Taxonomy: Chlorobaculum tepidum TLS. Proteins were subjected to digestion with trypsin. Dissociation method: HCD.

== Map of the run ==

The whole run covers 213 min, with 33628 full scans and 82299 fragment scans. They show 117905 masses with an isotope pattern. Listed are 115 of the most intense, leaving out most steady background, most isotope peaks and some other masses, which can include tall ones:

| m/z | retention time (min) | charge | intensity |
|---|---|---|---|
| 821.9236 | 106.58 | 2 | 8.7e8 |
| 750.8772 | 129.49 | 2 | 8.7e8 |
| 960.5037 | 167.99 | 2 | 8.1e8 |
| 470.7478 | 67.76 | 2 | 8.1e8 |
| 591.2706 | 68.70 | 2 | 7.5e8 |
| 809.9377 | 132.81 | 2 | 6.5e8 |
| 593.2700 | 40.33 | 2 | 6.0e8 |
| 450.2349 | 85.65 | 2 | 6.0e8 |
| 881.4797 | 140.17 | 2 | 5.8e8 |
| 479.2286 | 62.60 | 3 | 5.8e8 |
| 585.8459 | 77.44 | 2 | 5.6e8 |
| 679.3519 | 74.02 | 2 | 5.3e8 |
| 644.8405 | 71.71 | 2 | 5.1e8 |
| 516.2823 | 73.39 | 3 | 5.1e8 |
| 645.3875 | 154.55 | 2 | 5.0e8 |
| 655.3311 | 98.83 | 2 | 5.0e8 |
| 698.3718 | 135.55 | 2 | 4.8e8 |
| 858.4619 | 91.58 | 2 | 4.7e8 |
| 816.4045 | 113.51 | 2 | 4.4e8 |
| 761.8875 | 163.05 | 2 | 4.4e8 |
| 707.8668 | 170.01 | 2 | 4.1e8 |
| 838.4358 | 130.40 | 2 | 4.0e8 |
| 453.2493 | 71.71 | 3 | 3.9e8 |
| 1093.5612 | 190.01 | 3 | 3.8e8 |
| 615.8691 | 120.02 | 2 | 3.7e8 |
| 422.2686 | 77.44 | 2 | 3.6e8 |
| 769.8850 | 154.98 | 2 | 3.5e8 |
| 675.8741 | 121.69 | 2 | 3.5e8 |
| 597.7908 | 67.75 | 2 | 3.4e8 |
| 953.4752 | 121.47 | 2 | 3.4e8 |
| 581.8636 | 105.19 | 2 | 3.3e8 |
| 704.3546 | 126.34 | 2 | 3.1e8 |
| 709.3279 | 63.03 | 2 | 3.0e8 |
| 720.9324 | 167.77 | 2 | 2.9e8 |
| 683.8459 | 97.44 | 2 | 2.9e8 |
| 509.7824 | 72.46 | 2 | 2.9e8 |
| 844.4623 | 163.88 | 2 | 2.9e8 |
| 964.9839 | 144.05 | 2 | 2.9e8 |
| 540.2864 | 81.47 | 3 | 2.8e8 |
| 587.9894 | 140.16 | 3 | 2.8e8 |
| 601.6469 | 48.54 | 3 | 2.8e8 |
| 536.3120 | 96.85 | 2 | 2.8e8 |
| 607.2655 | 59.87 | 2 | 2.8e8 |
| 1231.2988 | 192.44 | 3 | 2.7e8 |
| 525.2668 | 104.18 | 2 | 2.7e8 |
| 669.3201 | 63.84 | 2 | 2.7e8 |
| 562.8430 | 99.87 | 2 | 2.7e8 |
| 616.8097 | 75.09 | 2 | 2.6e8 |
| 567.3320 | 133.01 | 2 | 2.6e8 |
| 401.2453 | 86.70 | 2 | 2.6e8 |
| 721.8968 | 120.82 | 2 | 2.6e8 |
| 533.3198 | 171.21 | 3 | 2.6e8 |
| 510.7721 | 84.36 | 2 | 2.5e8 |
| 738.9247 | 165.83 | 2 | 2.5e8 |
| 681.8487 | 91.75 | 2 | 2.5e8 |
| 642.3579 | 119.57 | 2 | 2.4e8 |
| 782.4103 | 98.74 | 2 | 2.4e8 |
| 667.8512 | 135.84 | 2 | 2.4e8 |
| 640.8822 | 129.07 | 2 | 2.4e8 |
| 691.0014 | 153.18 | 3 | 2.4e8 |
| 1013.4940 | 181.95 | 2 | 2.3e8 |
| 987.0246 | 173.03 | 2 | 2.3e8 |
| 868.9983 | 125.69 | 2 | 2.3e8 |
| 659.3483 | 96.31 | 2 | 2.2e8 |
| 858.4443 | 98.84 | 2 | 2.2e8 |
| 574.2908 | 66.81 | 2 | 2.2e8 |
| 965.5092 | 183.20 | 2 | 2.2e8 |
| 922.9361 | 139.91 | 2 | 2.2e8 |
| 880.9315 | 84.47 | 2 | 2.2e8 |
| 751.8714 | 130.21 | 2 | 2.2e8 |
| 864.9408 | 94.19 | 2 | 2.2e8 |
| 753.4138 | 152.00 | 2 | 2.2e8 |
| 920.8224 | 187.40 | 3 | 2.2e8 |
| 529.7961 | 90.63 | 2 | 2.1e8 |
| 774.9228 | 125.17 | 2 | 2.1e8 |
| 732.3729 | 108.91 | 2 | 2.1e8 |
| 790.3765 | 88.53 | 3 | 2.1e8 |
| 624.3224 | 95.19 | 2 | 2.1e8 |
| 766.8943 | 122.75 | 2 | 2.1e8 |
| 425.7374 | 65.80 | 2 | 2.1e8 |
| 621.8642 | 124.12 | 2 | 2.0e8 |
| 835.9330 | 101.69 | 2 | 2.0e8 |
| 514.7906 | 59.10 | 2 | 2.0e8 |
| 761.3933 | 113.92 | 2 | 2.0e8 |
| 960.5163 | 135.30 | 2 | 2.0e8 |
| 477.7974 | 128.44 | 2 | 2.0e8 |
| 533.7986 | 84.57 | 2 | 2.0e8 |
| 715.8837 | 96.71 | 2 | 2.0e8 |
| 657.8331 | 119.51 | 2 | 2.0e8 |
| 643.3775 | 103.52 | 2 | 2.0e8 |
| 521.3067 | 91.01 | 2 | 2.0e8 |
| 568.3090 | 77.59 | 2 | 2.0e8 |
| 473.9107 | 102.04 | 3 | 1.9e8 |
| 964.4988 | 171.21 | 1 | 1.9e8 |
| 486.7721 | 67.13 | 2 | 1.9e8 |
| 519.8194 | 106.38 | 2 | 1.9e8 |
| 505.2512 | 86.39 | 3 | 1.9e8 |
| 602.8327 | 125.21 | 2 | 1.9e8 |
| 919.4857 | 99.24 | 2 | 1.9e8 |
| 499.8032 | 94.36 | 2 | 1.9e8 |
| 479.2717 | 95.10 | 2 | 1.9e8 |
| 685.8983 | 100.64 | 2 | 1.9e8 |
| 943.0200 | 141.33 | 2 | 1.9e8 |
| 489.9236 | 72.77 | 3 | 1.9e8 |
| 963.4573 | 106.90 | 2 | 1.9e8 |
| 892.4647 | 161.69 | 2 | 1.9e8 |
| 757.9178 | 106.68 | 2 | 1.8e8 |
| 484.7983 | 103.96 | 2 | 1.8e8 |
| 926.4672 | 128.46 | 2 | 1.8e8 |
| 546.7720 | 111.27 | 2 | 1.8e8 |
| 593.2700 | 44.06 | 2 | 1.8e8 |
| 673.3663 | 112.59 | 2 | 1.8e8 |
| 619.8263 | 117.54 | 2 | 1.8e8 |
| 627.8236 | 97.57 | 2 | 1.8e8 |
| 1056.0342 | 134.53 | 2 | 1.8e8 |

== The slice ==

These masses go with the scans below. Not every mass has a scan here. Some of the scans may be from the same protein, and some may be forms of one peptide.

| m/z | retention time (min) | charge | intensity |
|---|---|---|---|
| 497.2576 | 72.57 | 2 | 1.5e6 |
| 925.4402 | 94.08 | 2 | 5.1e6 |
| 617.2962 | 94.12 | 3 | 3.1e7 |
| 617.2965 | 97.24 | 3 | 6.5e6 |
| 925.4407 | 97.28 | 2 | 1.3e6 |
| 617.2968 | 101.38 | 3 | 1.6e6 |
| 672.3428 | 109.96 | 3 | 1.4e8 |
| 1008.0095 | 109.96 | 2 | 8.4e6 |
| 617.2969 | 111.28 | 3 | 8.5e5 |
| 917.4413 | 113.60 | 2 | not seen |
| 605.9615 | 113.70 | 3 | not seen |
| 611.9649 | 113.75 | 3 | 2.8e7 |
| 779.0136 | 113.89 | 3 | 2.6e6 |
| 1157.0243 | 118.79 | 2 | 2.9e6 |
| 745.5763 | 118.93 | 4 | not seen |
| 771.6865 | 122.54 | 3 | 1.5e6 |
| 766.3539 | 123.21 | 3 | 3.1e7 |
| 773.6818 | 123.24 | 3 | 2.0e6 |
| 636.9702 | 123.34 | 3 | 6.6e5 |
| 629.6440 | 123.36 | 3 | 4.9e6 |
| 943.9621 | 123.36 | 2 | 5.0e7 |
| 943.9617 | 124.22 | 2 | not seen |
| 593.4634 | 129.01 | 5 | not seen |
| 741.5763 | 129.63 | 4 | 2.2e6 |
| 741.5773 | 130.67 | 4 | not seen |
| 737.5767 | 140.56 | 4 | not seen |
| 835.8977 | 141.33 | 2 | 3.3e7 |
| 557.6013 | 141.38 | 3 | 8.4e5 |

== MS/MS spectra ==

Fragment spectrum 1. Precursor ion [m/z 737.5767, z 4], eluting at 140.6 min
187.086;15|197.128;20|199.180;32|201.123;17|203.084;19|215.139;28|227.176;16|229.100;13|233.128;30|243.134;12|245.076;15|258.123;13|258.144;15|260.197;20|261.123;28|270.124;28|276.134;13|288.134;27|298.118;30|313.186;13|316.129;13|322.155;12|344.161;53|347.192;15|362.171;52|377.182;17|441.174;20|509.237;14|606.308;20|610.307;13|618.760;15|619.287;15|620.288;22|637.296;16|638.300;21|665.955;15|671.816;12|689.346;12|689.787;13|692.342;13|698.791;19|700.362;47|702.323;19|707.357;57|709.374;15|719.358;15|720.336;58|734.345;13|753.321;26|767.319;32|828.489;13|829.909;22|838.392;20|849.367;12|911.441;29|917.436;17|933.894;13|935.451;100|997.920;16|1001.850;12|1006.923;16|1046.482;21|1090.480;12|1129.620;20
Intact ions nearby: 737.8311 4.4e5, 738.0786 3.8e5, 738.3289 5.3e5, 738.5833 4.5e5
Ions assigned: {"y3": 347.19, "y6": 606.31, "y7": 707.36, "y8": 838.39, "y9": 935.45, "b2": 316.13, "b16 2+": 1006.92, "y2-H2O": 258.14, "y7-H2O": 689.35, "y9-H2O": 917.44, "y10-NH3": 1046.48, "b2-H2O": 298.12, "b12-H2O 2+": 698.79, "b13-H2O 2+": 767.32, "b15-H2O 2+": 933.89, "b16-H2O 2+": 997.92, "a2": 288.13}
Proposed peptides: {"EWAMEHGATHYTHWFQPMTGTTAEK": "fairly high, 90%"}
Source protein: Glutamine synthetase (glnA, Q8KCK4)

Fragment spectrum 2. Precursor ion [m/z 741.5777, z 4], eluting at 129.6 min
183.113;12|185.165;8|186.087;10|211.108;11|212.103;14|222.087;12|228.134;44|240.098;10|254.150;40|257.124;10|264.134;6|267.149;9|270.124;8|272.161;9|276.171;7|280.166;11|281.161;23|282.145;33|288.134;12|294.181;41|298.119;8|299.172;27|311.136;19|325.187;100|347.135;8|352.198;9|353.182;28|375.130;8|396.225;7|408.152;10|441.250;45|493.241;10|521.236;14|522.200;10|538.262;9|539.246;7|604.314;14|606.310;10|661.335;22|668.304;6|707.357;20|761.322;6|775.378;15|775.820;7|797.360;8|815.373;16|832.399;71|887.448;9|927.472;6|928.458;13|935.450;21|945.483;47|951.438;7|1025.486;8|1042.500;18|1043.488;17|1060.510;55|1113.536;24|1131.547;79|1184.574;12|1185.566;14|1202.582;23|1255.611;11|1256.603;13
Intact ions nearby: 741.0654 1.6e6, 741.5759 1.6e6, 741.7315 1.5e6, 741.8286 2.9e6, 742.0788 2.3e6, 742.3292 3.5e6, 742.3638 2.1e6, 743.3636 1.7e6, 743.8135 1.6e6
Against scan 1, the neutral mass is about 16.00 Da heavier. The peaks in common include that scan's y6, y7 and y9.
Ions assigned: {"y6": 606.31, "y7": 707.36, "y9": 935.45, "b2-H2O": 298.12, "a2": 288.13}
Proposed peptides: {"EWAM[Oxidation]EHGATHYTHWFQPMTGTTAEK": "low, 55%", "EWAMEHGATHYTHWFQPM[Oxidation]TGTTAEK": "very low, 5%", "something unlisted": "low, 40%"}
Source protein: Glutamine synthetase (glnA, Q8KCK4), if the peptide is right

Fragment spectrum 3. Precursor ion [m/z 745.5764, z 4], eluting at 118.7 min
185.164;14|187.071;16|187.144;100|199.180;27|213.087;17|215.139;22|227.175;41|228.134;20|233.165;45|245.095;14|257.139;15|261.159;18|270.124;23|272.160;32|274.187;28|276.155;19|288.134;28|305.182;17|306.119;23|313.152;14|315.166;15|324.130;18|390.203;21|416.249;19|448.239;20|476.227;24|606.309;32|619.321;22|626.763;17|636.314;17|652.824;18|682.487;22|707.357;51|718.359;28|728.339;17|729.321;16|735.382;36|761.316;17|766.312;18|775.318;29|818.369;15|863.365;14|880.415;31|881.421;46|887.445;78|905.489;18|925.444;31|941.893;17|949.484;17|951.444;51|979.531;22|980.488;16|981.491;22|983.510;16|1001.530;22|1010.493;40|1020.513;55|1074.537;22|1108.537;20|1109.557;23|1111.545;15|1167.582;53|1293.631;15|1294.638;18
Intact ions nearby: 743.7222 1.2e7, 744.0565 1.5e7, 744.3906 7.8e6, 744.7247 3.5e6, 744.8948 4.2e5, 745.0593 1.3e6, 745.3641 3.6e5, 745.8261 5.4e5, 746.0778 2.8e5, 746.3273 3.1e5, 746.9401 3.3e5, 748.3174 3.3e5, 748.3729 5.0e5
Ions assigned: {"y2": 276.16, "y4": 448.24, "y6": 606.31, "y7": 707.36, "y9": 951.44, "y9 2+": 476.23, "y9-CH4SO": 887.45, "b13-H2O 2+": 775.32, "b15-H2O 2+": 941.89, "a2": 288.13}
Proposed peptides: {"EWAM[Oxidation]EHGATHYTHWFQPM[Oxidation]TGTTAEK": "low, 60%", "something unlisted": "low, 40%"}
Source protein: Glutamine synthetase (glnA, Q8KCK4), if the peptide is right

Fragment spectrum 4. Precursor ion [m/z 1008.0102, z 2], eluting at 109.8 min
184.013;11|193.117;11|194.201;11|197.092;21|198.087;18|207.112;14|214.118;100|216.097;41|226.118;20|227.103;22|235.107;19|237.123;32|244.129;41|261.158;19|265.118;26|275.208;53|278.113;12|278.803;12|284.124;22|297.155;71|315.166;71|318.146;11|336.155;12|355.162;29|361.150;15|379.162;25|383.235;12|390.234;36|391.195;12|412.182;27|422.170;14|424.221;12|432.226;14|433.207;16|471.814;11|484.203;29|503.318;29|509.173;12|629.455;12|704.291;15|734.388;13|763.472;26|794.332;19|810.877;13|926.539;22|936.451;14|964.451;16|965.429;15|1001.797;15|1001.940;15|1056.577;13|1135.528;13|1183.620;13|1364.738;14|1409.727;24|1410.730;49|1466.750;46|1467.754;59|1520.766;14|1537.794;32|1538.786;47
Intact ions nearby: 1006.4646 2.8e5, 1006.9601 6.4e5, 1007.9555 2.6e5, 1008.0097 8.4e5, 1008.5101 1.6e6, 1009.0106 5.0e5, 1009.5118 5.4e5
Ions assigned: {"y2": 275.21, "y3": 390.23, "y4": 503.32, "y6": 763.47, "y7": 926.54, "y11": 1409.73, "y12": 1466.75, "y13": 1537.79, "b2": 214.12, "b3": 315.17, "y13-NH3": 1520.77, "b2-NH3": 197.09, "b3-H2O": 297.16, "int. AGP": 226.12, "int. GPE": 284.12, "int. TYA-H2O": 318.15, "int. TYA": 336.16, "int. PEQ": 355.16, "int. NTY-H2O": 361.15, "int. NTY": 379.16, "int. GPEQ": 412.18, "int. YFL": 424.22, "int. PEQE": 484.20, "int. PEQEYF": 794.33, "y12 isotope": 1467.75, "y13 isotope": 1538.79}
Proposed peptides: {"VNTYAGPEQEYFLIDKK": "high, 99%"}
Source protein: Glutamine synthetase (glnA, Q8KCK4)

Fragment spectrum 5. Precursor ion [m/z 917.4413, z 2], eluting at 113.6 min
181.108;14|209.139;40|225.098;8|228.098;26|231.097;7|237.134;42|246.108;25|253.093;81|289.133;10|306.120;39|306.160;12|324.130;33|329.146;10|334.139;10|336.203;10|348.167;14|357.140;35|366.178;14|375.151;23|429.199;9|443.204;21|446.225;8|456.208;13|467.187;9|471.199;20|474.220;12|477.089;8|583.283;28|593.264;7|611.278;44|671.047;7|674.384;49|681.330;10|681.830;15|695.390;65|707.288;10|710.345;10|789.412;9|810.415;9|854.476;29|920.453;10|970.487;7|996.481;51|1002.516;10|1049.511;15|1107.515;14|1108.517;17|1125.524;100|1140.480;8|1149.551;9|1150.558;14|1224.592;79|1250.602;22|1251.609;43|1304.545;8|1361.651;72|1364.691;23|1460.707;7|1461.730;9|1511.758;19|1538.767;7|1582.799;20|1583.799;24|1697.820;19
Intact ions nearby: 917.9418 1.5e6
Ions assigned: {"y6": 674.38, "y7": 789.41, "y8": 920.45, "y10": 1149.55, "y11": 1250.60, "b2": 253.09, "b3": 324.13, "b4": 471.20, "b3-H2O": 306.12, "a2": 225.10, "a4": 443.20}
Proposed peptides: {"HDAFLTTQMDGTVIER": "high, 99%"}
Source protein: Glutamine synthetase (glnA, Q8KCK4)

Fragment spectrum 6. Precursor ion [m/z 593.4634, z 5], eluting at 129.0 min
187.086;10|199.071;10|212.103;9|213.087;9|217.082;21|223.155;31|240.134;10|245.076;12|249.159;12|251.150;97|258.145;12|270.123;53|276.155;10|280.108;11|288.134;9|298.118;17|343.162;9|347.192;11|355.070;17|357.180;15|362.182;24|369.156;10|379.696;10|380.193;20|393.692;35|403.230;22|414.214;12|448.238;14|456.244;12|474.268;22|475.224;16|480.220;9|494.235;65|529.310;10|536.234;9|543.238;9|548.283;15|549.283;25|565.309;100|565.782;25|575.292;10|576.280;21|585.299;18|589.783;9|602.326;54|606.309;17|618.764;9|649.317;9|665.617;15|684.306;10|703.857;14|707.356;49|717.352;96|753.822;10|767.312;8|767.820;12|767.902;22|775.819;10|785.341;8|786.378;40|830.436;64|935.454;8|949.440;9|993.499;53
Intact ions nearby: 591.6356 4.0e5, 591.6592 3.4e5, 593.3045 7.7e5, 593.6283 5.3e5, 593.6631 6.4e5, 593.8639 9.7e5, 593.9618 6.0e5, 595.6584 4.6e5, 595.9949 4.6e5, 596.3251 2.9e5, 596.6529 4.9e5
Against scan 1, the neutral mass is about 16.00 Da heavier. Shared peaks include scan 1's y3, y6, y7 and y9.
Ions assigned: {"y2": 276.16, "y3": 347.19, "y4": 448.24, "y5": 549.28, "y6": 606.31, "y7": 707.36, "y9": 935.45, "y2-H2O": 258.15, "b2-H2O": 298.12, "b3-H2O": 369.16, "a2": 288.13}
Proposed peptides: {"EWAM[Oxidation]EHGATHYTHWFQPMTGTTAEK": "medium, 75%", "EWAMEHGATHYTHWFQPM[Oxidation]TGTTAEK": "very low, 15%"}
Source protein: Glutamine synthetase (glnA, Q8KCK4)
Probably co-isolated: DEKYLHYIDQALDR [z=3] - b2 245.08, y3 403.23, y4 474.27, b4 536.23, y5 602.33, b5 649.32, y6 717.35, b6 786.38, y7 830.44, b7 949.44, y8 993.50

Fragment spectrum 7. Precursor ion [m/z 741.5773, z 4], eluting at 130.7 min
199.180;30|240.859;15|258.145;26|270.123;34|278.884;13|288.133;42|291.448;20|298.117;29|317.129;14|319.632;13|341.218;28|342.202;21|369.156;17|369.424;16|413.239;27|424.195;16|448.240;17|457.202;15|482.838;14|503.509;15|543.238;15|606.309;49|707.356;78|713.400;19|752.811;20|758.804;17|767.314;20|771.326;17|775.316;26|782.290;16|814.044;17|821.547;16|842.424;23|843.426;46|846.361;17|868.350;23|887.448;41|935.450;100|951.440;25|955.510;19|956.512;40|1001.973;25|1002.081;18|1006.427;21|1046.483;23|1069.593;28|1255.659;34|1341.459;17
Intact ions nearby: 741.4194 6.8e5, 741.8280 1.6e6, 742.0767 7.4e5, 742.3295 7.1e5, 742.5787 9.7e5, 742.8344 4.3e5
Compared with scan 1, this peptide measures about 16.00 Da heavier. The peaks in common include that scan's y6, y7 and y9.
Ions assigned: {"y4": 448.24, "y6": 606.31, "y7": 707.36, "y9": 935.45, "y2-H2O": 258.15, "y10-NH3": 1046.48, "b2-H2O": 298.12, "b3-H2O": 369.16, "b6-H2O": 782.29, "b13-H2O 2+": 775.32, "b14-H2O 2+": 868.35, "b16-NH3 2+": 1006.43, "a2": 288.13}
Proposed peptides: {"EWAM[Oxidation]EHGATHYTHWFQPMTGTTAEK": "low, 60%", "something unlisted": "low, 40%"}
Source protein: Glutamine synthetase (glnA, Q8KCK4), if the peptide is right

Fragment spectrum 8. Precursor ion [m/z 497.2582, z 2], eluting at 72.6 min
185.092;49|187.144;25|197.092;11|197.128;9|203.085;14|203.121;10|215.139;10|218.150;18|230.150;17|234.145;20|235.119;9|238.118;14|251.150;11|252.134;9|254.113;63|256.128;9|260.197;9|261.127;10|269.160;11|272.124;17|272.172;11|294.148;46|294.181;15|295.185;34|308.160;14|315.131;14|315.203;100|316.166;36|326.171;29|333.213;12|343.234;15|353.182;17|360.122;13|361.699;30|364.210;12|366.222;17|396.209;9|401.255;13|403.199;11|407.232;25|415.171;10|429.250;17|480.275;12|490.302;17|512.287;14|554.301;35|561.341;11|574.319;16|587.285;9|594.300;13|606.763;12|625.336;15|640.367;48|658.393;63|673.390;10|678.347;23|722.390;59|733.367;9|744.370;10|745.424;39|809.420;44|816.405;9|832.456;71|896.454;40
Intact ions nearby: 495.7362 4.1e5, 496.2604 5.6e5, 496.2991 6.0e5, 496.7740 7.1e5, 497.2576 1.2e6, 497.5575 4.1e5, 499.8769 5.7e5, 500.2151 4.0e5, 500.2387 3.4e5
Ions assigned: {"y2": 294.15, "y3": 407.23, "y4": 554.30, "y5": 625.34, "y6": 722.39, "y6 2+": 361.70, "y7": 809.42, "y8": 896.45, "b2": 185.09, "b3": 272.12, "b6": 587.29, "y2-CH4SO": 230.15, "y3-CH4SO": 343.23, "y4-CH4SO": 490.30, "y5-CH4SO": 561.34, "y6-CH4SO": 658.39, "y6-NH3 2+": 353.18, "y7-CH4SO": 745.42, "y7-H2O 2+": 396.21, "y8-CH4SO": 832.46, "b3-H2O": 254.11, "int. SPA-H2O": 238.12, "int. SPA": 256.13, "int. PAF": 316.17, "int. SPAF": 403.20, "int. PAFL": 429.25}
Proposed peptides: {"PSSPAFLM[Oxidation]K": "high, 99%"}
Source protein: Glutamine synthetase (glnA, Q8KCK4)

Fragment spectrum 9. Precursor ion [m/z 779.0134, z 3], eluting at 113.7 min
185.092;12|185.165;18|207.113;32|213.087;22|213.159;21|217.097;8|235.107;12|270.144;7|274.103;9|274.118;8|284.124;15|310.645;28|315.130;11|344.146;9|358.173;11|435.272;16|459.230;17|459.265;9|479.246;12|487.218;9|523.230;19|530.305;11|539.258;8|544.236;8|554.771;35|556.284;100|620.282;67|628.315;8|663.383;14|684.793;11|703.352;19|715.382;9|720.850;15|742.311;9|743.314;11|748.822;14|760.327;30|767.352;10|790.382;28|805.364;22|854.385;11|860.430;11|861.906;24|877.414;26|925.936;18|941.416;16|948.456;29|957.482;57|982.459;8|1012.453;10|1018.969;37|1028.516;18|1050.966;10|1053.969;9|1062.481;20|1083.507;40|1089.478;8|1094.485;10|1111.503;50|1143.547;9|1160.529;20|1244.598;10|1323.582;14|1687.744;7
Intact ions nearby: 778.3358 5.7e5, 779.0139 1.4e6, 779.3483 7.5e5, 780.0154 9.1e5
Ions assigned: {"y5": 523.23, "y6": 620.28, "y6 2+": 310.65, "y7": 767.35, "y8": 854.39, "y9": 941.42, "y10": 1012.45, "y20 2+": 1050.97, "y21 2+": 1094.49, "b2": 235.11, "b9": 982.46, "b10": 1111.50, "b12": 1323.58, "y5-CH4SO": 459.23, "y6-CH4SO": 556.28, "y7-CH4SO": 703.35, "y8-CH4SO": 790.38, "y9-CH4SO": 877.41, "y10-CH4SO": 948.46, "y12-CH4SO": 1160.53, "y20-CH4SO 2+": 1018.97, "y21-CH4SO 2+": 1062.48, "b2-H2O": 217.10, "b3-H2O": 274.12, "a2": 207.11, "a10": 1083.51, "int. DAS": 274.10, "int. GEP": 284.12, "int. QGE": 315.13}
Proposed peptides: {"FSGEQLIQGEPDASSFPSGGM[Oxidation]R plus a sodium ion in place of a proton (+21.982 Da), site not determined": "low, 40%", "something unlisted": "low, 60%"}
Source protein: Glutamine synthetase (glnA, Q8KCK4), if the peptide is right

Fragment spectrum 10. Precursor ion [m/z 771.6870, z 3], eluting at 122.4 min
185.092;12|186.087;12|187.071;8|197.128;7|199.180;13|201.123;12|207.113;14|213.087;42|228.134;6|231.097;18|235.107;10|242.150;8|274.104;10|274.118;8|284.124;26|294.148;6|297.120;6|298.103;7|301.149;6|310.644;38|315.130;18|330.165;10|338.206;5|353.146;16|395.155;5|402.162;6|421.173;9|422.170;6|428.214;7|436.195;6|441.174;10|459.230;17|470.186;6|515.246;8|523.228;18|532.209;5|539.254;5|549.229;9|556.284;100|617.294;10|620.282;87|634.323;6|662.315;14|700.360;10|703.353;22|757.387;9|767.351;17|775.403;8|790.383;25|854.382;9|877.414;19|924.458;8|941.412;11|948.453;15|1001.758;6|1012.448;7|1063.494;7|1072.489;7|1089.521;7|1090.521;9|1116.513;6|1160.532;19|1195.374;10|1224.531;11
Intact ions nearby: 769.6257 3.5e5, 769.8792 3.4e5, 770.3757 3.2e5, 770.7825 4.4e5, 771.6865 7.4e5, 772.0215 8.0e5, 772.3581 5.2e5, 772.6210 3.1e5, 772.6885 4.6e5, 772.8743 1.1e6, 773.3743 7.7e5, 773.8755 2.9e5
Ions assigned: {"y4": 436.20, "y5": 523.23, "y6": 620.28, "y6 2+": 310.64, "y7": 767.35, "y8": 854.38, "y9": 941.41, "y10": 1012.45, "y12": 1224.53, "b2": 235.11, "b4": 421.17, "b5": 549.23, "b6": 662.32, "b7": 775.40, "b10": 1089.52, "y5-CH4SO": 459.23, "y6-CH4SO": 556.28, "y7-CH4SO": 703.35, "y8-CH4SO": 790.38, "y9-CH4SO": 877.41, "y10-CH4SO": 948.45, "y12-CH4SO": 1160.53, "b3-H2O": 274.12, "b5-NH3": 532.21, "b7-H2O": 757.39, "b10-NH3": 1072.49, "a2": 207.11, "a6": 634.32, "int. SGE": 274.10, "int. GEP": 284.12, "int. GEQ-H2O": 297.12, "int. GEQ": 315.13, "int. SGEQ": 402.16, "int. GEQL": 428.21, "b10 isotope": 1090.52}
Proposed peptides: {"FSGEQLIQGEPDASSFPSGGM[Oxidation]R": "high, 99%"}
Source protein: Glutamine synthetase (glnA, Q8KCK4)

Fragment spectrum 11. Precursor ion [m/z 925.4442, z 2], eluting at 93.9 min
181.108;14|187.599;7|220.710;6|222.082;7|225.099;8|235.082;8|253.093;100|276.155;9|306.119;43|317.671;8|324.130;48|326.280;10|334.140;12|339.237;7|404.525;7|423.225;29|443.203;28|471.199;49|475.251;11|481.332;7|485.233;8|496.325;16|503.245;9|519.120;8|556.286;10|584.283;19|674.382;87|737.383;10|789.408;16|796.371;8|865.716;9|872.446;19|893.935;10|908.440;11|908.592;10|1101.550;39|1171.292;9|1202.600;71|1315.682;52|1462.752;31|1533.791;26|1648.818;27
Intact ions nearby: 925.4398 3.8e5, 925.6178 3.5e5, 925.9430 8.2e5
Relative to scan 5, this peptide measures about 16.01 Da heavier. Recurring here: scan 5's b2, b3, b4, y6 and y7.
Ions assigned: {"y6": 674.38, "y7": 789.41, "b2": 253.09, "b3": 324.13, "b4": 471.20, "b5": 584.28, "y8-CH4SO": 872.45, "y10-CH4SO": 1101.55, "y11-CH4SO": 1202.60, "y12-CH4SO": 1315.68, "y13-CH4SO": 1462.75, "y14-CH4SO": 1533.79, "y15-CH4SO": 1648.82, "b2-H2O": 235.08, "b3-H2O": 306.12, "a2": 225.10, "a4": 443.20, "a5": 556.29, "int. DAF": 334.14}
Proposed peptides: {"HDAFLTTQM[Oxidation]DGTVIER": "fairly high, 90%"}
Source protein: Glutamine synthetase (glnA, Q8KCK4)

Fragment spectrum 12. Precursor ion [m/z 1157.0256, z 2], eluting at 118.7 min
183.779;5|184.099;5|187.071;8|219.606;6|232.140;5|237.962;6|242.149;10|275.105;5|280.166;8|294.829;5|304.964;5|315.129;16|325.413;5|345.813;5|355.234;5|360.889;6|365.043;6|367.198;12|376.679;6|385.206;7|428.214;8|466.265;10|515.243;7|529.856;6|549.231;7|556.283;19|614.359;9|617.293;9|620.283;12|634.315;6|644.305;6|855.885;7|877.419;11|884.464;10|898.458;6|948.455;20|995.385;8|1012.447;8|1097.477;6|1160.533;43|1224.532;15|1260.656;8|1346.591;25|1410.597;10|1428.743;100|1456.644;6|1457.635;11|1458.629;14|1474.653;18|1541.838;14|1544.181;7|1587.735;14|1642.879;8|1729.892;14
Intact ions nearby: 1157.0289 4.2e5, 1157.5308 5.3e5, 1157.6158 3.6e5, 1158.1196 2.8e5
Same neutral mass as scan 10, in a different charge state, but 4 min earlier. Recurring here: that scan's b5, y6, y10 and y12.
Ions assigned: {"y6": 620.28, "y10": 1012.45, "y12": 1224.53, "y14": 1410.60, "b5": 549.23, "y6-CH4SO": 556.28, "y9-CH4SO": 877.42, "y10-CH4SO": 948.46, "y12-CH4SO": 1160.53, "y14-CH4SO": 1346.59, "y15-CH4SO": 1474.65, "y16-CH4SO": 1587.74, "b6-H2O": 644.31}
Proposed peptides: {"FSGEQLIQGEPDASSFPSGGM[Oxidation]R": "low, 60%", "something unlisted": "low, 40%"}
Source protein: Glutamine synthetase (glnA, Q8KCK4), if the peptide is right
Probably co-isolated: SPLSVTSTLPASASVNTSPQTIR [z=2] - b4 385.21, y5 614.36, y12 1260.66, y14 1428.74, y15 1541.84, y16 1642.88

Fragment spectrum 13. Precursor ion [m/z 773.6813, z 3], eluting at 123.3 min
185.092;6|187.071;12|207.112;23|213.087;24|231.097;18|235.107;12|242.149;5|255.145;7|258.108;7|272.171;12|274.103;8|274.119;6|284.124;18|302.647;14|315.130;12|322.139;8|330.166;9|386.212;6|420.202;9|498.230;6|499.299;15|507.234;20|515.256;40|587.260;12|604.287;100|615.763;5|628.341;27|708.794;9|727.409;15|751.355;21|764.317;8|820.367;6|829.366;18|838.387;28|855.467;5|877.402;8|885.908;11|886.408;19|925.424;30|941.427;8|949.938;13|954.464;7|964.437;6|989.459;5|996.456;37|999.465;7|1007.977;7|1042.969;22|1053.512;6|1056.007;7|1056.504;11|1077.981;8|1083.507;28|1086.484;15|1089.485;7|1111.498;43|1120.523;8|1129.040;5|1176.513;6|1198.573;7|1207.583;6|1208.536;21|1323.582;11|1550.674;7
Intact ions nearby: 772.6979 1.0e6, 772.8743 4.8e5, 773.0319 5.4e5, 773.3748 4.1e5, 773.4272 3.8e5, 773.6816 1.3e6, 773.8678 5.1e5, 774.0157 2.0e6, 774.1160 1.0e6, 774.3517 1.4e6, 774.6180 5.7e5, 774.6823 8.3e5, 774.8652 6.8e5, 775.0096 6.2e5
Ions assigned: {"y4": 420.20, "y5": 507.23, "y6": 604.29, "y6 2+": 302.65, "y7": 751.36, "y8": 838.39, "y9": 925.42, "y10": 996.46, "y14 2+": 708.79, "y16 2+": 829.37, "y17 2+": 885.91, "y18 2+": 949.94, "y20 2+": 1042.97, "y21 2+": 1086.48, "b2": 235.11, "b10": 1111.50, "b12": 1323.58, "y6-NH3": 587.26, "y15-NH3 2+": 764.32, "y17-NH3 2+": 877.40, "y18-NH3 2+": 941.43, "y21-NH3 2+": 1077.98, "b3-H2O": 274.12, "b15-H2O": 1550.67, "a2": 207.11, "a10": 1083.51, "int. PS": 185.09, "int. GE": 187.07, "int. PD": 213.09, "int. QL": 242.15, "int. EQ": 258.11, "int. SGE": 274.10, "int. PDA": 284.12, "int. GEQ": 315.13, "int. SSF": 322.14, "y17 2+ isotope": 886.41}
Proposed peptides: {"FSGEQLIQGEPDASSFPSGGMR with a sodium ion in place of a proton (+21.982 Da) (unlocalised)": "fairly high, 90%"}
Source protein: Glutamine synthetase (glnA, Q8KCK4)

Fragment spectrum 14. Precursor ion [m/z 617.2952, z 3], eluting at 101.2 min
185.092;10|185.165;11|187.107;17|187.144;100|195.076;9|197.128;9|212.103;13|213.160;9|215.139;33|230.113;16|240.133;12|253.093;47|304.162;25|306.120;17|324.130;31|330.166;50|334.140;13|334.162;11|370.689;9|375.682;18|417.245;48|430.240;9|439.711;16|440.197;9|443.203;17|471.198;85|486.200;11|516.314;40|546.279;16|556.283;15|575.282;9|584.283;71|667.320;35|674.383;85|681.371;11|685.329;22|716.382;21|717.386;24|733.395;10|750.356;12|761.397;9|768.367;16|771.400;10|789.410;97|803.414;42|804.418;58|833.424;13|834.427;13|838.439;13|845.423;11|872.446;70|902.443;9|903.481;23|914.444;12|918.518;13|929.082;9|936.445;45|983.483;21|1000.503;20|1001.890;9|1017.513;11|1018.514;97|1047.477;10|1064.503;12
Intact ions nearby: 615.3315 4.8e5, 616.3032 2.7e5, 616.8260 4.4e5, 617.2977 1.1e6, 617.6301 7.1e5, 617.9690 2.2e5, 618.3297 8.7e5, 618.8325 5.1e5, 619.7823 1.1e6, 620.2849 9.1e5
The same neutral mass as scan 11, at another charge, but 7 min later. The peaks in common include scan 11's b2, b3, b4, b5, y6 and y7.
Ions assigned: {"y2": 304.16, "y3": 417.25, "y4": 516.31, "y6": 674.38, "y7": 789.41, "y8": 936.45, "y9": 1064.50, "b2": 253.09, "b3": 324.13, "b4": 471.20, "b5": 584.28, "b6": 685.33, "b8": 914.44, "y7-H2O": 771.40, "y8-CH4SO": 872.45, "y9-CH4SO": 1000.50, "y9-NH3": 1047.48, "b3-H2O": 306.12, "b6-H2O": 667.32, "b6-H2O 2+": 334.16, "b7-H2O": 768.37, "a4": 443.20, "int. VI-CO": 185.17, "int. LT-CO": 187.14, "int. LT-H2O": 197.13, "int. TQ-H2O": 212.10, "int. VI": 213.16, "int. LT": 215.14, "int. TQ": 230.11, "int. DAF": 334.14}
Proposed peptides: {"HDAFLTTQM[Oxidation]DGTVIER": "high, 99%"}
Source protein: Glutamine synthetase (glnA, Q8KCK4)

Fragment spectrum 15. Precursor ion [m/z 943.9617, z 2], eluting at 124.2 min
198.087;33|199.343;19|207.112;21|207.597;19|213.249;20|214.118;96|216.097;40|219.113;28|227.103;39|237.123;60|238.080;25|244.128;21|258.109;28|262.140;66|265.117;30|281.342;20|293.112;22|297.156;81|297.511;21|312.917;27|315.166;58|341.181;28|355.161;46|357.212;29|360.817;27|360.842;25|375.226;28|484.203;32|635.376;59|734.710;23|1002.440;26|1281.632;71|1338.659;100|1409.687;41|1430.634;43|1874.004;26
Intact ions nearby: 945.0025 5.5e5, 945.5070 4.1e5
Against scan 4, the neutral mass is about 128.10 Da lighter. The peaks in common include scan 4's b2 and b3. Moved by the same mass: scan 4's y3 to 262.14 (y2 here), y4 to 375.23 (y3 here), y6 to 635.38 (y5 here), y11 to 1281.63 (y10 here), y12 to 1338.66 (y11 here).
Ions assigned: {"y2": 262.14, "y3": 375.23, "y5": 635.38, "y10": 1281.63, "y11": 1338.66, "y12": 1409.69, "b2": 214.12, "b3": 315.17, "y2-H2O": 244.13, "y3-H2O": 357.21, "b3-H2O": 297.16, "int. NT-H2O": 198.09, "int. NT": 216.10, "int. PE": 227.10, "int. TY-CO": 237.12, "int. EQ": 258.11, "int. TY": 265.12, "int. EY": 293.11, "int. PEQ": 355.16, "int. PEQE": 484.20}
Proposed peptides: {"VNTYAGPEQEYFLIDK": "high, 99%"}
Source protein: Glutamine synthetase (glnA, Q8KCK4)

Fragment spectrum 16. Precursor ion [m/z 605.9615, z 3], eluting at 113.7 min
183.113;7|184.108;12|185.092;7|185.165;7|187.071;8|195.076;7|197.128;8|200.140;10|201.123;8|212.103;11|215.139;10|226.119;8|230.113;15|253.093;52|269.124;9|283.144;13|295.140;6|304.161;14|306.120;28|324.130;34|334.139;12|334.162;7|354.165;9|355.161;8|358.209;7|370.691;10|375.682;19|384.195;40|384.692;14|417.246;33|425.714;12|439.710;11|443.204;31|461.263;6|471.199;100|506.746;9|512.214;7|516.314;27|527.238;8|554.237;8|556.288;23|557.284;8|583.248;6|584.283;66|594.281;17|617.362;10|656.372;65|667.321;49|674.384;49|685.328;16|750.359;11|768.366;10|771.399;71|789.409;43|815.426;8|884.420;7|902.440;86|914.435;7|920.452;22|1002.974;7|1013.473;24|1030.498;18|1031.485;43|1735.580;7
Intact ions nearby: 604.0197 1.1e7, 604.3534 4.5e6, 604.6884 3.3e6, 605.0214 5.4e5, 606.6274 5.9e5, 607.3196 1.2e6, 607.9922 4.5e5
Against scan 5, the neutral mass is about 18.01 Da lighter. Shared peaks include scan 5's b2, b3, b4 and y6. Shifted by that mass: scan 5's y7 to 771.40, y8 to 902.44.
Ions assigned: {"y2": 304.16, "y3": 417.25, "y4": 516.31, "y5": 617.36, "y6": 674.38, "y7": 771.40, "y8": 902.44, "y9": 1030.50, "b2": 253.09, "b3": 324.13, "b4": 471.20, "b5": 584.28, "b6": 685.33, "b8": 914.44, "y6-H2O": 656.37, "y9-NH3": 1013.47, "y9-H2O 2+": 506.75, "b3-H2O": 306.12, "b6-H2O": 667.32, "b6-H2O 2+": 334.16, "b7-H2O": 768.37, "b7-H2O 2+": 384.69, "a4": 443.20, "a5": 556.29, "int. TV-H2O": 183.11, "int. DA": 187.07, "int. LT-H2O": 197.13, "int. TV": 201.12, "int. TQ-H2O": 212.10, "int. LT": 215.14, "int. TQ": 230.11, "int. DAF": 334.14, "int. D[Dehydrated]GTV": 355.16}
Proposed peptides: {"HDAFLTTQMD[Dehydrated]GTVIER": "medium, 70%", "HDAFLTT[Dehydrated]QMDGTVIER": "very low, 15%", "something unlisted": "very low, 15%"}
Source protein: Glutamine synthetase (glnA, Q8KCK4)

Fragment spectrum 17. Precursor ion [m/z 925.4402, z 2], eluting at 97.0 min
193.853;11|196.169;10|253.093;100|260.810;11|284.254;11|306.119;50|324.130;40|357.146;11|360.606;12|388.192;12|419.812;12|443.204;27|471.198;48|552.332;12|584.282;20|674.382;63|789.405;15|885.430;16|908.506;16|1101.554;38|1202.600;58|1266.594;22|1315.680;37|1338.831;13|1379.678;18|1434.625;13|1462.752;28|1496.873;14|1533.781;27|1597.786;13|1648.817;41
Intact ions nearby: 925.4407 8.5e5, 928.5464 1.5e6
The same neutral mass as scan 14, in a different charge state, but 4 min earlier. Recurring here: scan 14's b2, b3, b4, b5, y6 and y7.
Ions assigned: {"y6": 674.38, "y7": 789.41, "y11": 1266.59, "y12": 1379.68, "y14": 1597.79, "b2": 253.09, "b3": 324.13, "b4": 471.20, "b5": 584.28, "y10-CH4SO": 1101.55, "y11-CH4SO": 1202.60, "y12-CH4SO": 1315.68, "y13-CH4SO": 1462.75, "y14-CH4SO": 1533.78, "y15-CH4SO": 1648.82, "b3-H2O": 306.12, "a4": 443.20}
Proposed peptides: {"HDAFLTTQM[Oxidation]DGTVIER": "fairly high, 90%"}
Source protein: Glutamine synthetase (glnA, Q8KCK4)

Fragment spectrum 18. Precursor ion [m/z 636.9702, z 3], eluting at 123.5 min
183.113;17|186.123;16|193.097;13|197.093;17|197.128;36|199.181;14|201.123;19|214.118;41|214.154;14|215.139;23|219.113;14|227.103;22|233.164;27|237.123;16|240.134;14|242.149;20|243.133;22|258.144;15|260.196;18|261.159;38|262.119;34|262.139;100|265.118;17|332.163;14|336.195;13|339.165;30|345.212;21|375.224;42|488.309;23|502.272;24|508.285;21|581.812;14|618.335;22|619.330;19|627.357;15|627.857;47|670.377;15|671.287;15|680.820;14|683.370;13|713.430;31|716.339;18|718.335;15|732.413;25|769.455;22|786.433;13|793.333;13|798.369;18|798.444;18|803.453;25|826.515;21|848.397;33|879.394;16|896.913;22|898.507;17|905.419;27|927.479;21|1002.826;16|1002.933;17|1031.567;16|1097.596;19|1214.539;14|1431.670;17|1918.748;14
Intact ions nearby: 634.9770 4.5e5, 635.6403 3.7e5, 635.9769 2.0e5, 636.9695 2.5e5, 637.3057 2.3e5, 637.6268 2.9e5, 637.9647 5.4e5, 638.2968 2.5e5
Relative to scan 15, this peptide measures about 21.98 Da heavier. Shared peaks include scan 15's b2, y2 and y3. Shifted by that mass: that scan's y12 to 1431.67.
Ions assigned: {"y2": 262.14, "y3": 375.22, "y4": 488.31, "y6": 798.44, "y7": 927.48, "y11 2+": 680.82, "y12": 1431.67, "y12 2+": 716.34, "y14 2+": 848.40, "y15 2+": 905.42, "b2": 214.12, "y15-NH3 2+": 896.91, "b2-NH3": 197.09, "a2": 186.12}
Proposed peptides: {"VNTYAGPEQEYFLIDK with a sodium ion in place of a proton (+21.982 Da); the site is not settled": "fairly high, 90%"}
Source protein: Glutamine synthetase (glnA, Q8KCK4)

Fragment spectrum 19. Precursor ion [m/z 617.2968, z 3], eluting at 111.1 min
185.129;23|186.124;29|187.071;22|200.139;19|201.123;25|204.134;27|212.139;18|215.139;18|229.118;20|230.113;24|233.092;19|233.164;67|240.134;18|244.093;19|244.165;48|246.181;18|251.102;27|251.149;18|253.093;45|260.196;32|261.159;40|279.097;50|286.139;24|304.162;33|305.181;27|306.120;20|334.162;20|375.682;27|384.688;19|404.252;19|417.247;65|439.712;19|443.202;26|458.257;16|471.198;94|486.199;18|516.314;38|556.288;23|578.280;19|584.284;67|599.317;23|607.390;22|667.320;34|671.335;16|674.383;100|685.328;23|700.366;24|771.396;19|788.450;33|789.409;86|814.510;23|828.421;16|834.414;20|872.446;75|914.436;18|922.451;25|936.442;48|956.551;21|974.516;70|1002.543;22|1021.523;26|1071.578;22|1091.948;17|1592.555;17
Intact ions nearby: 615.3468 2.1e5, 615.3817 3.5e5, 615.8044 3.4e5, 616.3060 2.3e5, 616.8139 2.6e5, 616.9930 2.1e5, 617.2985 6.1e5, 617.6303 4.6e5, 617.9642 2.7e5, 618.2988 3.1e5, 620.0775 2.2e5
The same neutral mass as scan 17, in a different charge state, but 14 min later. The peaks in common include scan 17's b2, b4, b5, y6 and y7.
Ions assigned: {"y2": 304.16, "y3": 417.25, "y4": 516.31, "y6": 674.38, "y7": 789.41, "y8": 936.44, "b2": 253.09, "b4": 471.20, "b5": 584.28, "b6": 685.33, "b8": 914.44, "y7-H2O": 771.40, "y8-CH4SO": 872.45, "b3-H2O": 306.12, "b6-H2O": 667.32, "b6-H2O 2+": 334.16, "b7-H2O 2+": 384.69, "a4": 443.20, "a5": 556.29}
Proposed peptides: {"HDAFLTTQM[Oxidation]DGTVIER": "high, 99%"}
Source protein: Glutamine synthetase (glnA, Q8KCK4)
Probably co-isolated: LFGEGVEVVTGK [z=2] - y2 204.13, b2 261.16, y3 305.18, y4 404.25, y8 788.45, y10 974.52

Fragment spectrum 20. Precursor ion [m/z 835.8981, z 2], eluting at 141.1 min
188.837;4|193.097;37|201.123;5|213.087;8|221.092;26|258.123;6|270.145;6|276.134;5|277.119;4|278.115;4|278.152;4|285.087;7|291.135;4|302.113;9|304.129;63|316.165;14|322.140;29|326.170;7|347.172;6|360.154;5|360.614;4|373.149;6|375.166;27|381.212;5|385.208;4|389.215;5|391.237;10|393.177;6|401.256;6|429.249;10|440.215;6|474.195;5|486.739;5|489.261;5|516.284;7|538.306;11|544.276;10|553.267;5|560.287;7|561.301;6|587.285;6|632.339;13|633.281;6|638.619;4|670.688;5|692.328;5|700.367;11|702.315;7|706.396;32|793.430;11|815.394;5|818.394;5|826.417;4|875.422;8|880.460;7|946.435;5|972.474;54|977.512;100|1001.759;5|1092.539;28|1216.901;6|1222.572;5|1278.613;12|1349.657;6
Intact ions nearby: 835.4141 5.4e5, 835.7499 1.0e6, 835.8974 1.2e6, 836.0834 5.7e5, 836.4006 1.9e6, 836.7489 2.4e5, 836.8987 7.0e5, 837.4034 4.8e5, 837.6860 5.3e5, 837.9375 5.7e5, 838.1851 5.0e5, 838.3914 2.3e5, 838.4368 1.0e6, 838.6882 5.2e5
Ions assigned: {"y2": 278.15, "y3": 391.24, "y4": 538.31, "y6": 706.40, "y7": 793.43, "y8": 880.46, "y9": 977.51, "y9 2+": 489.26, "y10": 1092.54, "y11": 1278.61, "y12": 1349.66, "b2": 221.09, "b3": 322.14, "b4": 393.18, "b3-H2O": 304.13, "b4-H2O": 375.17, "a2": 193.10, "int. DP": 213.09, "int. AW": 258.12, "int. WD": 302.11, "int. PAF": 316.17, "int. AWD": 373.15, "int. PAFL": 429.25, "int. PSSPA": 440.22, "int. TAWD": 474.20, "int. PAFLM": 560.29, "int. PSSPAF": 587.29}
Proposed peptides: {"GYTAWDPSSPAFLMK": "high, 99%"}
Source protein: Glutamine synthetase (glnA, Q8KCK4)

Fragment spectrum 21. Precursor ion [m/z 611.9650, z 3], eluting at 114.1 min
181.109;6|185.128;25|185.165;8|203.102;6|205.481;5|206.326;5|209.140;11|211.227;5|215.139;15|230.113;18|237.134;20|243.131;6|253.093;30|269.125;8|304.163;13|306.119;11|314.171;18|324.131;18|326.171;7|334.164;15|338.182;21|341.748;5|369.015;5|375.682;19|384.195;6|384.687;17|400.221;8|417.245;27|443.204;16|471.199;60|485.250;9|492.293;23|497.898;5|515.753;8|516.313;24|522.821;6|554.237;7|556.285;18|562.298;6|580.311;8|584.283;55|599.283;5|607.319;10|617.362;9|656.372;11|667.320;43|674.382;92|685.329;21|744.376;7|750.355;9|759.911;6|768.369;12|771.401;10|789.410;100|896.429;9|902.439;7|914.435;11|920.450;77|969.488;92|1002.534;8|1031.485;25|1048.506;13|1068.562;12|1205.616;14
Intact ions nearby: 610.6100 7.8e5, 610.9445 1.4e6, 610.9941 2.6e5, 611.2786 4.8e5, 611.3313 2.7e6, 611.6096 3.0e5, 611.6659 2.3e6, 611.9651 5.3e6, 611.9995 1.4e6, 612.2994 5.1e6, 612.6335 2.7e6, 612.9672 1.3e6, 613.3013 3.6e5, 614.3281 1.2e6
Same neutral mass as scan 5, in a different charge state. Recurring here: that scan's b2, b3, b4, y6, y7 and y8.
Ions assigned: {"y2": 304.16, "y3": 417.25, "y4": 516.31, "y5": 617.36, "y6": 674.38, "y7": 789.41, "y8": 920.45, "y9": 1048.51, "b2": 253.09, "b3": 324.13, "b4": 471.20, "b5": 584.28, "b6": 685.33, "b8": 914.44, "y3-NH3": 400.22, "y6-H2O": 656.37, "y7-H2O": 771.40, "y8-H2O": 902.44, "y9-NH3": 1031.49, "y9-H2O 2+": 515.75, "b3-H2O": 306.12, "b6-H2O": 667.32, "b6-H2O 2+": 334.16, "b7-H2O": 768.37, "b7-H2O 2+": 384.69, "b8-H2O": 896.43, "a4": 443.20, "a5": 556.29, "int. TT": 203.10, "int. LT": 215.14, "int. TQ": 230.11, "int. IE": 243.13}
Proposed peptides: {"HDAFLTTQMDGTVIER": "high, 99%"}
Source protein: Glutamine synthetase (glnA, Q8KCK4)

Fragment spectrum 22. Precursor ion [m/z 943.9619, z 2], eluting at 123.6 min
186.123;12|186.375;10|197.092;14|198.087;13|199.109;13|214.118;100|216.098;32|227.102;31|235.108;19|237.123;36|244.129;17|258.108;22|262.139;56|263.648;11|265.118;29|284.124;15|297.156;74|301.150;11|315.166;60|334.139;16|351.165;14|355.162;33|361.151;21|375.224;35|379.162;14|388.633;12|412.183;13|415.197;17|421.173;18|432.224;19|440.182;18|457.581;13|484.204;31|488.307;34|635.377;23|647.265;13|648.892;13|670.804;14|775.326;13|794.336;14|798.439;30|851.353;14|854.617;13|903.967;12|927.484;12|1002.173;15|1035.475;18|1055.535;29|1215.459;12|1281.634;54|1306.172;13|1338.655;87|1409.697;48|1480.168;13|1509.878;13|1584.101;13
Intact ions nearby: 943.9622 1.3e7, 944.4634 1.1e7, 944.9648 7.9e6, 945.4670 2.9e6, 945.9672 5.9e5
The same precursor as scan 15. Recurring here: that scan's b2, b3, y2, y3, y5, y10, y11 and y12.
Ions assigned: {"y2": 262.14, "y3": 375.22, "y4": 488.31, "y5": 635.38, "y6": 798.44, "y7": 927.48, "y8": 1055.54, "y10": 1281.63, "y11": 1338.66, "y12": 1409.70, "b2": 214.12, "b3": 315.17, "y2-H2O": 244.13, "b2-NH3": 197.09, "b3-H2O": 297.16, "a2": 186.12, "int. NT-H2O": 198.09, "int. PE-CO": 199.11, "int. NT": 216.10, "int. PE": 227.10, "int. YA": 235.11, "int. TY-CO": 237.12, "int. EQ": 258.11, "int. TY": 265.12, "int. GPE": 284.12, "int. PEQ": 355.16, "int. NTY-H2O": 361.15, "int. NTY": 379.16, "int. GPEQ": 412.18, "int. QEY": 421.17, "int. EYF": 440.18, "int. PEQE": 484.20, "int. PEQEY": 647.27, "int. PEQEYF": 794.34}
Proposed peptides: {"VNTYAGPEQEYFLIDK": "high, 99%"}
Source protein: Glutamine synthetase (glnA, Q8KCK4)

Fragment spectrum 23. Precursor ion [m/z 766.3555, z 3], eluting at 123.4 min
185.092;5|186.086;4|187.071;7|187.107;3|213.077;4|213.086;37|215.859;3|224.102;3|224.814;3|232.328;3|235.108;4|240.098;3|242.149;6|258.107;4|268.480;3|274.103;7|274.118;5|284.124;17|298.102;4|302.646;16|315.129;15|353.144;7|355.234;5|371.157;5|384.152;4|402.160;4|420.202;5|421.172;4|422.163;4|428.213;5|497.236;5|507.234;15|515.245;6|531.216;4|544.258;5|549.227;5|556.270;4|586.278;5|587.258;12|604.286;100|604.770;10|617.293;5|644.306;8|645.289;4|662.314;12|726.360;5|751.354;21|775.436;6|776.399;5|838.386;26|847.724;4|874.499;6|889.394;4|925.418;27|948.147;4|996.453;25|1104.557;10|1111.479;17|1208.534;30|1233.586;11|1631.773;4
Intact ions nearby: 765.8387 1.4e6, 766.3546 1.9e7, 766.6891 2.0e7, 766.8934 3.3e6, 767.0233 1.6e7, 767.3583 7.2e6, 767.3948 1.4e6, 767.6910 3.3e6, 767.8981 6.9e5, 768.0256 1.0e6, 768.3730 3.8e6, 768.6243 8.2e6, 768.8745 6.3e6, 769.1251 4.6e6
Relative to scan 10, this peptide measures about 15.99 Da lighter. The peaks in common include scan 10's b2, b4, b5 and b6. Moved by the same mass, divided by the ion's charge: that scan's y4 to 420.20, y5 to 507.23, y6 to 604.29, y6 2+ to 302.65, y7 to 751.35.
Ions assigned: {"y4": 420.20, "y5": 507.23, "y6": 604.29, "y6 2+": 302.65, "y7": 751.35, "y8": 838.39, "y9": 925.42, "y10": 996.45, "y11": 1111.48, "y12": 1208.53, "y12 2+": 604.77, "b2": 235.11, "b4": 421.17, "b5": 549.23, "b6": 662.31, "y6-H2O": 586.28, "y6-NH3": 587.26, "b3-H2O": 274.12, "b5-H2O": 531.22, "b6-H2O": 644.31, "b6-NH3": 645.29, "int. PS": 185.09, "int. QG": 186.09, "int. GE": 187.07, "int. PD": 213.09, "int. EQ-H2O": 240.10, "int. QL": 242.15, "int. EQ": 258.11, "int. SGE": 274.10, "int. GEP": 284.12, "int. GEQ": 315.13, "int. QLI": 355.23, "int. PDAS": 371.16, "int. SGEQ": 402.16, "int. GEQL": 428.21}
Proposed peptides: {"FSGEQLIQGEPDASSFPSGGMR": "high, 99%"}
Source protein: Glutamine synthetase (glnA, Q8KCK4)
Probably co-isolated: VSIEDDVISISAER [z=2] - b2 187.11, b5 544.26, y8 874.50, y10 1104.56, y11 1233.59

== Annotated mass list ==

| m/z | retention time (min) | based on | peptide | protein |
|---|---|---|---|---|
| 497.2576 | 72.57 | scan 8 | PSSPAFLM[Oxidation]K | glnA |
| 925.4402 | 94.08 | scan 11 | HDAFLTTQM[Oxidation]DGTVIER | glnA |
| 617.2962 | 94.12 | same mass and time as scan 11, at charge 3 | HDAFLTTQM[Oxidation]DGTVIER | glnA |
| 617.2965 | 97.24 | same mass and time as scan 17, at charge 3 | HDAFLTTQM[Oxidation]DGTVIER | glnA |
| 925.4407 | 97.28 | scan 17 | HDAFLTTQM[Oxidation]DGTVIER | glnA |
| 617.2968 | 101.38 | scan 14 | HDAFLTTQM[Oxidation]DGTVIER | glnA |
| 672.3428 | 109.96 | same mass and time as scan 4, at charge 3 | VNTYAGPEQEYFLIDKK | glnA |
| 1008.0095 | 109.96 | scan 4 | VNTYAGPEQEYFLIDKK | glnA |
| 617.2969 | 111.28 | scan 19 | HDAFLTTQM[Oxidation]DGTVIER | glnA |
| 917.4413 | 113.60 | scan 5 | HDAFLTTQMDGTVIER | glnA |
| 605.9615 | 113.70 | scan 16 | HDAFLTTQMD[Dehydrated]GTVIER (site uncertain) | glnA |
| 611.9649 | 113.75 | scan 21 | HDAFLTTQMDGTVIER | glnA |
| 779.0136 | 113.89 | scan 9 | FSGEQLIQGEPDASSFPSGGM[Oxidation]R with a sodium ion in place of a proton (+21.982 Da) (unlocalised) (only a guess) | glnA, if the peptide is right |
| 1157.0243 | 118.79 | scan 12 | FSGEQLIQGEPDASSFPSGGM[Oxidation]R (uncertain) | glnA, if the peptide is right |
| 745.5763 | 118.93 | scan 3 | EWAM[Oxidation]EHGATHYTHWFQPM[Oxidation]TGTTAEK (uncertain) | glnA, if the peptide is right |
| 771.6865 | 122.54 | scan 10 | FSGEQLIQGEPDASSFPSGGM[Oxidation]R | glnA |
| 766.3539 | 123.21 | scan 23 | FSGEQLIQGEPDASSFPSGGMR | glnA |
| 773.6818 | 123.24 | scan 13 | FSGEQLIQGEPDASSFPSGGMR and a sodium ion in place of a proton (+21.982 Da), position not fixed by the fragments | glnA |
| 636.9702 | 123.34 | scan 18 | VNTYAGPEQEYFLIDK with a sodium ion in place of a proton (+21.982 Da); the site is not settled | glnA |
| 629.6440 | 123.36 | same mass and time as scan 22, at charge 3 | VNTYAGPEQEYFLIDK | glnA |
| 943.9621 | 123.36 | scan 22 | VNTYAGPEQEYFLIDK | glnA |
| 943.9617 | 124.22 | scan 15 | VNTYAGPEQEYFLIDK | glnA |
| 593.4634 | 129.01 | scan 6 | EWAM[Oxidation]EHGATHYTHWFQPMTGTTAEK (site uncertain) | glnA |
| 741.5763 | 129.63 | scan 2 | EWAM[Oxidation]EHGATHYTHWFQPMTGTTAEK (uncertain) | glnA, if the peptide is right |
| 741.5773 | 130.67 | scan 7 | EWAM[Oxidation]EHGATHYTHWFQPMTGTTAEK (uncertain) | glnA, if the peptide is right |
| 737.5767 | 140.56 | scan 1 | EWAMEHGATHYTHWFQPMTGTTAEK | glnA |
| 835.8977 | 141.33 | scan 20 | GYTAWDPSSPAFLMK | glnA |
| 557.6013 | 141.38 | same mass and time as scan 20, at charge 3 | GYTAWDPSSPAFLMK | glnA |

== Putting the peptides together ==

- Scans 1, 4, 5, 6, 8, 10, 11, 13, 14, 15, 16, 17, 18, 19, 20, 21, 22 and 23: 7 peptides of Glutamine synthetase (glnA, Q8KCK4). These scans cover residues 59-121, 128-142 and 195-211 of its 714 residues. Scans 2, 3, 7, 9 and 12 may belong here too.